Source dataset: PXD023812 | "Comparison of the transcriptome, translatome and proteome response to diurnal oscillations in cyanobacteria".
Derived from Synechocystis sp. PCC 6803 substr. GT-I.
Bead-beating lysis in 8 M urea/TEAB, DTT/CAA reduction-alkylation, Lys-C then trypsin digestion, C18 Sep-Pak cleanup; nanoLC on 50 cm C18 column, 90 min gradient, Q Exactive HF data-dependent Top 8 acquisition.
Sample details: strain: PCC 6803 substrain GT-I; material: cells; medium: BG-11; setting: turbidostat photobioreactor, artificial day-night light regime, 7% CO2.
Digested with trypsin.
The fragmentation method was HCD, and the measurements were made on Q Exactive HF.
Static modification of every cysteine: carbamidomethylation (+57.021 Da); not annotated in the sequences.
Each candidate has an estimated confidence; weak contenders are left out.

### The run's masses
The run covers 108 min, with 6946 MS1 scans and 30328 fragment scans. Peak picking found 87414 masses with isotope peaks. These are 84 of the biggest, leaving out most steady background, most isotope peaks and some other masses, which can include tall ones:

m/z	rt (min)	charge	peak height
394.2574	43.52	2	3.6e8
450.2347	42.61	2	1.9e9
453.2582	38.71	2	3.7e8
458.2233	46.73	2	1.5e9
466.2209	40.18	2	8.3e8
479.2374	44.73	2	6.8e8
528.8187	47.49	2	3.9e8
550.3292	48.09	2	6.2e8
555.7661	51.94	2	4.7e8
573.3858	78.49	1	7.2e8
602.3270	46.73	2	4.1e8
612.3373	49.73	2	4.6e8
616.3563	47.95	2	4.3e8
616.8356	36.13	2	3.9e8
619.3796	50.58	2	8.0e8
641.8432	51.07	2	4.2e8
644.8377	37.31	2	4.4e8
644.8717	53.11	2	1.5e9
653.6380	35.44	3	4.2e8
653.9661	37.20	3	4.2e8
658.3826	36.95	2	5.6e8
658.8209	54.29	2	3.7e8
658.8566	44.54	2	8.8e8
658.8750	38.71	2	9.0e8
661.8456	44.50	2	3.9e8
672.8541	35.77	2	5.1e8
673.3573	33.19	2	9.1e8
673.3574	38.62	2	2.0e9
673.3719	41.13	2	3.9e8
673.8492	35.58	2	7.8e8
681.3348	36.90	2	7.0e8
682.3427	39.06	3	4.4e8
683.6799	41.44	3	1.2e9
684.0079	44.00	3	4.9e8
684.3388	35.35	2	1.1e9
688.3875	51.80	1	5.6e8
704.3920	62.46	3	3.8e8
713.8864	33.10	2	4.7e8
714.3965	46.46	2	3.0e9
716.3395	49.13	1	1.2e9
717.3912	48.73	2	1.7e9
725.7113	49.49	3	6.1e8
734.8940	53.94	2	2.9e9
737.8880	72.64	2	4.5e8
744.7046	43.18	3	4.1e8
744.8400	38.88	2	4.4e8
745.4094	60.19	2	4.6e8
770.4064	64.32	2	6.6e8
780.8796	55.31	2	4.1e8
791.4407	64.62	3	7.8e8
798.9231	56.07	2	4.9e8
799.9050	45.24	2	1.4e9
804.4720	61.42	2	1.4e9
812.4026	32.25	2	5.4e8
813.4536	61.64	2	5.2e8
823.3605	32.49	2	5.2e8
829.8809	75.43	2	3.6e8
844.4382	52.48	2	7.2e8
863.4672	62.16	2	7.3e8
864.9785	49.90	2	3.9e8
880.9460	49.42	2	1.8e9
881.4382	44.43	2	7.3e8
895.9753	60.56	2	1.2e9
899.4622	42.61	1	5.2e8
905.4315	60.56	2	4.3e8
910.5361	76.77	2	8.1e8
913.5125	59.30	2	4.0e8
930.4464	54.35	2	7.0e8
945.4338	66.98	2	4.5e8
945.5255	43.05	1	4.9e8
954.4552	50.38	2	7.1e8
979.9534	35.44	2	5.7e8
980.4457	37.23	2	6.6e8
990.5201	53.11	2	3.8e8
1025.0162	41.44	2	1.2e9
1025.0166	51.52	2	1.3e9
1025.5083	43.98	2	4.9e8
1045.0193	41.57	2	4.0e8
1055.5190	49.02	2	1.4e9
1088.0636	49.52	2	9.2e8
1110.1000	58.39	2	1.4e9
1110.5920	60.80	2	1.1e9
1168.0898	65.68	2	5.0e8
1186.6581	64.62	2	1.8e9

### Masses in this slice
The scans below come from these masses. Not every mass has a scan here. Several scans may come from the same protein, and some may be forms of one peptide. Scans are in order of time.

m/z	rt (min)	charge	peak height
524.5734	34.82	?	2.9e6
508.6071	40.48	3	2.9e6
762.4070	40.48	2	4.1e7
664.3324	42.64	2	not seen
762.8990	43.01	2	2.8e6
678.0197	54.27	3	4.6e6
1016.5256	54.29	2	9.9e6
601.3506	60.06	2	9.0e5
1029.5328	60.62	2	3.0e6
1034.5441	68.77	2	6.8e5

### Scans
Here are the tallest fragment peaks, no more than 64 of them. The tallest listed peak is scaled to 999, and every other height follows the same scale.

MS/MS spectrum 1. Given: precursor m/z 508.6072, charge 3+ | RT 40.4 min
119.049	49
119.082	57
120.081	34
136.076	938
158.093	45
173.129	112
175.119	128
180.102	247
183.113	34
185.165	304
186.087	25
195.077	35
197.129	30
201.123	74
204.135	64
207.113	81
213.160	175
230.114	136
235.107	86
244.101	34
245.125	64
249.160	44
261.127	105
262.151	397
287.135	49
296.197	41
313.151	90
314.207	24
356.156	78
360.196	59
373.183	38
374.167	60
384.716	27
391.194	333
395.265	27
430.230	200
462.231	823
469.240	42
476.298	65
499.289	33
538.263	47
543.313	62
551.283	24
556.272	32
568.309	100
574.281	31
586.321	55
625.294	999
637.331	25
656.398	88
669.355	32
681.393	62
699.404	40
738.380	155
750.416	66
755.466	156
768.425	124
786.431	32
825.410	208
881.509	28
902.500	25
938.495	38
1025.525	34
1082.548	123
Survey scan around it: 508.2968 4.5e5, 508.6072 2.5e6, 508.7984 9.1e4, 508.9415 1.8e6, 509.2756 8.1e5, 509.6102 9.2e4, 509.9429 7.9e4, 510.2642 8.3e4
Assigned peaks: y1 +R 175.119 | y2 +S 262.151 | y3 +E 391.194 | y4 +A 462.231 | y5 +Y 625.294 | y5^2 313.151 | y6 +L 738.380 | y7 +S 825.410 | y8 +L 938.495 | y9 +S 1025.525 | y10 +G 1082.548 | b2 +LV 213.160 | b3 +T 314.207 | b5 +QG 499.289 | b6 +S 586.321 | b7 +L 699.404 | b8 +S 786.431 | y1-NH3 158.093 | y2-NH3 245.125 | y3-H2O 373.183 | y3-NH3 374.167 | b3-H2O 296.197 | b6-H2O 568.309 | b7-H2O 681.393 | b8-H2O 768.425 | b9-H2O 881.509 | a2 185.165 | internal VT-CO 173.129 | internal VT-H2O 183.113 | internal QG 186.087 | internal VT 201.123 | internal YA-CO 207.113 | internal TQ 230.114 | internal YA 235.107 | internal TQG 287.135 | Imm-Y 136.076
Plausible peptides: {"LVTQGSLSLYAESR": "near certain, 99%"}
From: Slr0793 protein (slr0793, Q55934)

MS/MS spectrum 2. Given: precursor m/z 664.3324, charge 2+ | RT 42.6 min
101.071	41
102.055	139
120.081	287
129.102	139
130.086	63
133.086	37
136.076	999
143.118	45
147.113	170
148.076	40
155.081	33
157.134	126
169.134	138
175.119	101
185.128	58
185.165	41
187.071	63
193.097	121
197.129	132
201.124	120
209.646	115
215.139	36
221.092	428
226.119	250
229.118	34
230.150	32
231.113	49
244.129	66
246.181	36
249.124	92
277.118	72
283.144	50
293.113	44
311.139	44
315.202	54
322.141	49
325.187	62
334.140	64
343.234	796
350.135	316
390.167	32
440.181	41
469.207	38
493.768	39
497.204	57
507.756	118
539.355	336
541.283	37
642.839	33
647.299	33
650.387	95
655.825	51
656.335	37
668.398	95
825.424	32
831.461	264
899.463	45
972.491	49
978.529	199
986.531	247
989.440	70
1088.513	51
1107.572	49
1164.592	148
Assigned peaks: y1 +K 147.113 | y2 +V 246.181 | y3 +P 343.234 | y5 +PV 539.355 | y6 +E 668.398 | y7 +Y 831.461 | y8 +F 978.529 | y9 +E 1107.572 | y10 +G 1164.592 | b2 +YG 221.092 | b3 +E 350.135 | b4 +F 497.204 | y1-H2O 129.102 | y1-NH3 130.086 | y6-H2O 650.387 | a2 193.097 | a3 322.141 | a4 469.207 | precursor-NH3^2 655.825 | internal PV-CO 169.134 | internal GE 187.071 | internal PV 197.129 | internal EF-CO 249.124 | internal EF 277.118 | internal FY-CO 283.144 | internal YE 293.113 | internal FY 311.139 | internal GEF 334.140 | internal YEP 390.167 | internal EFY 440.181 | Imm-E 102.055 | Imm-F 120.081 | Imm-Y 136.076
Plausible peptides: {"YGEFYEPVPVK": "near certain, 99%"}
From: Slr0793 protein (slr0793, Q55934)

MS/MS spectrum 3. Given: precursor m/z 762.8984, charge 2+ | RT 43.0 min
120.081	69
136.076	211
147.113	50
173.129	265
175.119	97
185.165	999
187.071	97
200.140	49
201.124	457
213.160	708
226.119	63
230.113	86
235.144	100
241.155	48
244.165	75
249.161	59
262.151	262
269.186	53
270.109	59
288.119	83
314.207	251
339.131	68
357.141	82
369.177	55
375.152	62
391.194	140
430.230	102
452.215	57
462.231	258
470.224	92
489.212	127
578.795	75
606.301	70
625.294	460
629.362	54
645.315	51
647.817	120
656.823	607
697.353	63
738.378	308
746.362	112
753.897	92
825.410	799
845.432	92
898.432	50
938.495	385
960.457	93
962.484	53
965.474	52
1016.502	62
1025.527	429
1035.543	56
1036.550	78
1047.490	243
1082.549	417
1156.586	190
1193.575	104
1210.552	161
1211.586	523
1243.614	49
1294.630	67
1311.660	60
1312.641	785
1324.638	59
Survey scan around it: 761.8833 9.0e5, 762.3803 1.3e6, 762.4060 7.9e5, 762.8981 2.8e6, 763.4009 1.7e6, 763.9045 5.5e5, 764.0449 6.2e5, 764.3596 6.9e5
Compared with scan 1, this peptide measures about 0.98 Da heavier. The peaks in common include scan 1's y3, y4, y5, y6, y7, y8, y9 and y10.
Assigned peaks: y1 +R 175.119 | y2 +S 262.151 | y3 +E 391.194 | y4 +A 462.231 | y5 +Y 625.294 | y6 +L 738.378 | y7 +S 825.410 | y8 +L 938.495 | y9 +S 1025.527 | y10 +G 1082.549 | y11 +Q(deam) 1211.586 | y11^2 606.301 | y12 +T 1312.641 | y12^2 656.823 | b2 +LV 213.160 | b3 +T 314.207 | y11-H2O 1193.575 | y12-H2O 1294.630 | y12-H2O^2 647.817 | y13-H2O^2 697.353 | a2 185.165 | precursor-H2O^2 753.897 | internal VT-CO 173.129 | internal Q(deam)G 187.071 | internal VT 201.124 | internal TQ(deam)G-H2O 270.109 | internal TQ(deam)G 288.119 | internal TQ(deam)GS 375.152 | Imm-Y 136.076
Plausible peptides: {"LVTQ(deam)GSLSLYAESR": "near certain, 99%"}
From: Slr0793 protein (slr0793, Q55934)

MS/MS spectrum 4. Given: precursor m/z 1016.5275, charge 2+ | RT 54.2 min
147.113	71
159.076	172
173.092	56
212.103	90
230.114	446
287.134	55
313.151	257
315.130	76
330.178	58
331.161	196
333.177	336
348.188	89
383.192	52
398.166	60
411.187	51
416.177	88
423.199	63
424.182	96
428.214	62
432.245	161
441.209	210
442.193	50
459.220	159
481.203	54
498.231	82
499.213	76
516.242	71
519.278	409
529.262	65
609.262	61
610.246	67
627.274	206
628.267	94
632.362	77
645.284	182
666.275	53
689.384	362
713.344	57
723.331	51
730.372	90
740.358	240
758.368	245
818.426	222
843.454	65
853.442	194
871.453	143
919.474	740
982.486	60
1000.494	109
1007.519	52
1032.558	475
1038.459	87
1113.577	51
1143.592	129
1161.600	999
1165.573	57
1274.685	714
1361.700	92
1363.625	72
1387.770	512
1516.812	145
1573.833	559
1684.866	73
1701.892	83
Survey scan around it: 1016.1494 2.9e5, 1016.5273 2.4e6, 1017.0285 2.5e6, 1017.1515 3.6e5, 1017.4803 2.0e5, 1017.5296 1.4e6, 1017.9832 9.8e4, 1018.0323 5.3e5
Assigned peaks: y1 +K 147.113 | y3 +GE 333.177 | y4 +V 432.245 | y5 +S 519.278 | y6 +L 632.362 | y7 +G 689.384 | y8 +E 818.426 | y9 +T 919.474 | y10 +I 1032.558 | y11 +E 1161.600 | y12 +I 1274.685 | y13 +L 1387.770 | y14 +E 1516.812 | y15 +G 1573.833 | y16 +Q 1701.892 | b2 +TG 159.076 | b3 +A 230.114 | b4 +T 331.161 | b5 +Q 459.220 | b6 +G 516.242 | b7 +E 645.284 | b8 +L 758.368 | b9 +I 871.453 | b10 +E 1000.494 | b11 +I 1113.577 | y11-H2O 1143.592 | y16-NH3 1684.866 | b3-H2O 212.103 | b4-H2O 313.151 | b5-H2O 441.209 | b5-NH3 442.193 | b6-H2O 498.231 | b6-NH3 499.213 | b7-H2O 627.274 | b8-H2O 740.358 | b9-H2O 853.442 | b10-H2O 982.486 | a8 730.372 | a9 843.454 | precursor-H2O^2 1007.519 | internal AT 173.092 | internal TQG 287.134 | internal QGE 315.130 | internal TQGE 416.177 | internal QGEL 428.214
Plausible peptides: {"TGATQGELIEITEGLSVGEK": "near certain, 99%"}
From: Slr0793 protein (slr0793, Q55934)

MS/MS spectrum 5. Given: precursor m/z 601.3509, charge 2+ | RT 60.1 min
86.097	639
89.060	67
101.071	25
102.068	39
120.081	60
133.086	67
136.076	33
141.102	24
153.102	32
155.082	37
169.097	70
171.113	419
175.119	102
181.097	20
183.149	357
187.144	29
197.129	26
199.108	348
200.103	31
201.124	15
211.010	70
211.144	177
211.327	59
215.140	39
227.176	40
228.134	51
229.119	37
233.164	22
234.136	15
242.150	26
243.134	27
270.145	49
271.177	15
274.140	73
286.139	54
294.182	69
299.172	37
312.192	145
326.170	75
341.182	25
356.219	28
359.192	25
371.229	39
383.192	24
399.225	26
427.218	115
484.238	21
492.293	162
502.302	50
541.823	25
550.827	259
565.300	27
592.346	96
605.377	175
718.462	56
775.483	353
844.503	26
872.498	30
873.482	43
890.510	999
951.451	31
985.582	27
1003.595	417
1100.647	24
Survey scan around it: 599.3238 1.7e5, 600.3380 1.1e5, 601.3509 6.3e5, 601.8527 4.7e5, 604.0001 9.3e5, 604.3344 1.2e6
Assigned peaks: y1 +R 175.119 | y4 +GFL 492.293 | y5 +I 605.377 | y6 +I 718.462 | y7 +G 775.483 | y8 +N(deam) 890.510 | y9 +L 1003.595 | y9^2 502.302 | y10 +P 1100.647 | y10^2 550.827 | b2 +TP 199.108 | b3 +L 312.192 | b4 +N(deam) 427.218 | b5 +G 484.238 | y2-NH3 271.177 | y8-NH3 873.482 | b2-H2O 181.097 | b3-H2O 294.182 | a2 171.113 | a4 399.225 | precursor-H2O^2 592.346 | internal PL-CO 183.149 | internal LN(deam)-CO 201.124 | internal PL 211.144 | internal II 227.176 | internal LN(deam) 229.119 | internal LN(deam)G 286.139 | internal PLN(deam) 326.170 | internal PLN(deam)G 383.192 | Imm-L/I 86.097 | Imm-F 120.081
Plausible peptides: {"TPLN(deam)GIIGFLR": "near certain, 99%"}
From: Circadian input-output histidine kinase CikA (sll1888, P74115)

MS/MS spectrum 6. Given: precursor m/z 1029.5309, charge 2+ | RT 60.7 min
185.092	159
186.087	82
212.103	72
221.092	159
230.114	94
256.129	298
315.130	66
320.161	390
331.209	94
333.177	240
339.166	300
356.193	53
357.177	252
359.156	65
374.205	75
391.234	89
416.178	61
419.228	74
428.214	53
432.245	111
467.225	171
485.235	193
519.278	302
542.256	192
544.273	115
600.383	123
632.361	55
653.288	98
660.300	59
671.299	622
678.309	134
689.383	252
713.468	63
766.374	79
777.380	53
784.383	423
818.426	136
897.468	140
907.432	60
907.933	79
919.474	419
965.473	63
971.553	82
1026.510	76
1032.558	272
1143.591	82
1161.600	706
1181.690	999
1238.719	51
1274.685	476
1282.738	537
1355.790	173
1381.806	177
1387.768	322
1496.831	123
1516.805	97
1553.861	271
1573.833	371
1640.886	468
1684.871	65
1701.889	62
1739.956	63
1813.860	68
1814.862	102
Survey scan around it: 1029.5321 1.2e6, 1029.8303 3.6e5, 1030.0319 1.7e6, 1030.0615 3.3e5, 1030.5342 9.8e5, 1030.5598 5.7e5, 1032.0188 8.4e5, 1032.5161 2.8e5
Compared with scan 4, the neutral mass is about 26.01 Da heavier. The peaks in common include scan 4's y9, y10, y11, y12, y13, y14, y15 and y16. Moved by the same mass: scan 4's b4 to 357.177, b5 to 485.235, b6 to 542.256, b7 to 671.299, b8 to 784.383.
Assigned peaks: y3 +GEK 333.177 | y4 +V 432.245 | y5 +S 519.278 | y6 +L 632.361 | y7 +G 689.383 | y8 +E 818.426 | y9 +T 919.474 | y10 +I 1032.558 | y11 +E 1161.600 | y12 +I 1274.685 | y13 +L 1387.768 | y14 +E 1516.805 | y15 +G 1573.833 | y16 +Q 1701.889 | b2 +(+26)-TG 185.092 | b3 +A 256.129 | b4 +T 357.177 | b5 +Q 485.235 | b6 +G 542.256 | b7 +E 671.299 | b8 +L 784.383 | b9 +I 897.468 | b10 +E 1026.510 | y11-H2O 1143.591 | y16-NH3 1684.871 | b4-H2O 339.166 | b5-H2O 467.225 | b7-H2O 653.288 | b8-H2O 766.374 | internal QG 186.087 | internal TQ-H2O 212.103 | internal TQ 230.114 | internal QGE 315.130 | internal TQGE 416.178 | internal QGEL 428.214
Plausible peptides: {"(+26)-TGATQGELIEITEGLSVGEK": "likely, 80%", "something unlisted": "long shot, 20%"}
From: Slr0793 protein (slr0793, Q55934), if the peptide is right

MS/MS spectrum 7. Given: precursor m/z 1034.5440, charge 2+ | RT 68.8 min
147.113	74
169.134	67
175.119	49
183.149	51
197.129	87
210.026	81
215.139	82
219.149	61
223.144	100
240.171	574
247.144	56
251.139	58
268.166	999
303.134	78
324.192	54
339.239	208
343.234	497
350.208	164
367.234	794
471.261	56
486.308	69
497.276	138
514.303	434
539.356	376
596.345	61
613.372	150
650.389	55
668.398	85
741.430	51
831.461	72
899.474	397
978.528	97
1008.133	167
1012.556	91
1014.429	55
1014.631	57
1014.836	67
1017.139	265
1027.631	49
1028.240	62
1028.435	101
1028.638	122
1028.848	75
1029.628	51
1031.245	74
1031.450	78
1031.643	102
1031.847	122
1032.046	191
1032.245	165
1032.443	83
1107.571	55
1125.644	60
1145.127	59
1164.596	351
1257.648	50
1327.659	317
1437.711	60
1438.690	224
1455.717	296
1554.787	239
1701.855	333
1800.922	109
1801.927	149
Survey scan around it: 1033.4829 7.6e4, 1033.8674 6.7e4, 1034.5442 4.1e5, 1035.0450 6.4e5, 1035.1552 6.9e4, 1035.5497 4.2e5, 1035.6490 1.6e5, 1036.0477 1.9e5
Against scan 2, this peptide measures about 740.42 Da heavier. Recurring here: scan 2's y1, y3, y5, y6, y7, y8, y9 and y10.
Assigned peaks: y1 +K 147.113 | y3 +PV 343.234 | y5 +PV 539.356 | y6 +E 668.398 | y7 +Y 831.461 | y8 +F 978.528 | y9 +E 1107.571 | y10 +G 1164.596 | y11 +Y 1327.659 | y12 +Q 1455.717 | y13 +V 1554.787 | y14 +F 1701.855 | y15 +V 1800.922 | b2 +(+26)-QL 268.166 | b3 +V 367.234 | b4 +F 514.303 | b5 +V 613.372 | b6 +Q 741.430 | y6-H2O 650.389 | y12-H2O 1437.711 | y12-NH3 1438.690 | b2-NH3 251.139 | b3-NH3 350.208 | b4-NH3 497.276 | b5-NH3 596.345 | a2 240.171 | a3 339.239 | a4 486.308 | internal PV-CO 169.134 | internal PV 197.129 | internal VF-CO 219.149 | internal VF 247.144 | y15+i 1801.927
Plausible peptides: {"(+26)-QLVFVQYGEFYEPVPVK": "likely, 80%", "something unlisted": "long shot, 20%"}
From: Slr0793 protein (slr0793, Q55934), if the peptide is right

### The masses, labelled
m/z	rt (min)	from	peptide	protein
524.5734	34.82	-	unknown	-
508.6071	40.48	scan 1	LVTQGSLSLYAESR	Slr0793 protein (Q55934)
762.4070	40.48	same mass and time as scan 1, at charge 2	LVTQGSLSLYAESR	Slr0793 protein (Q55934)
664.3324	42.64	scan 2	YGEFYEPVPVK	Slr0793 protein (Q55934)
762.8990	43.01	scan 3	LVTQ(deam)GSLSLYAESR	Slr0793 protein (Q55934)
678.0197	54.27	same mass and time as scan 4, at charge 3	TGATQGELIEITEGLSVGEK	Slr0793 protein (Q55934)
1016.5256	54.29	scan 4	TGATQGELIEITEGLSVGEK	Slr0793 protein (Q55934)
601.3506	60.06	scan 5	TPLN(deam)GIIGFLR	Circadian input-output histidine kinase CikA (P74115)
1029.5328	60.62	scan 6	(+26)-TGATQGELIEITEGLSVGEK (uncertain)	Slr0793 protein (Q55934), if the peptide is right
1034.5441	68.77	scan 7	(+26)-QLVFVQYGEFYEPVPVK (uncertain)	Slr0793 protein (Q55934), if the peptide is right

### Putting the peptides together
- Scans 1, 2, 3 and 4: 3 peptides of Slr0793 protein (slr0793, Q55934). These scans cover residues 90-134 of its 215 residues. Scans 6 and 7 may belong here too.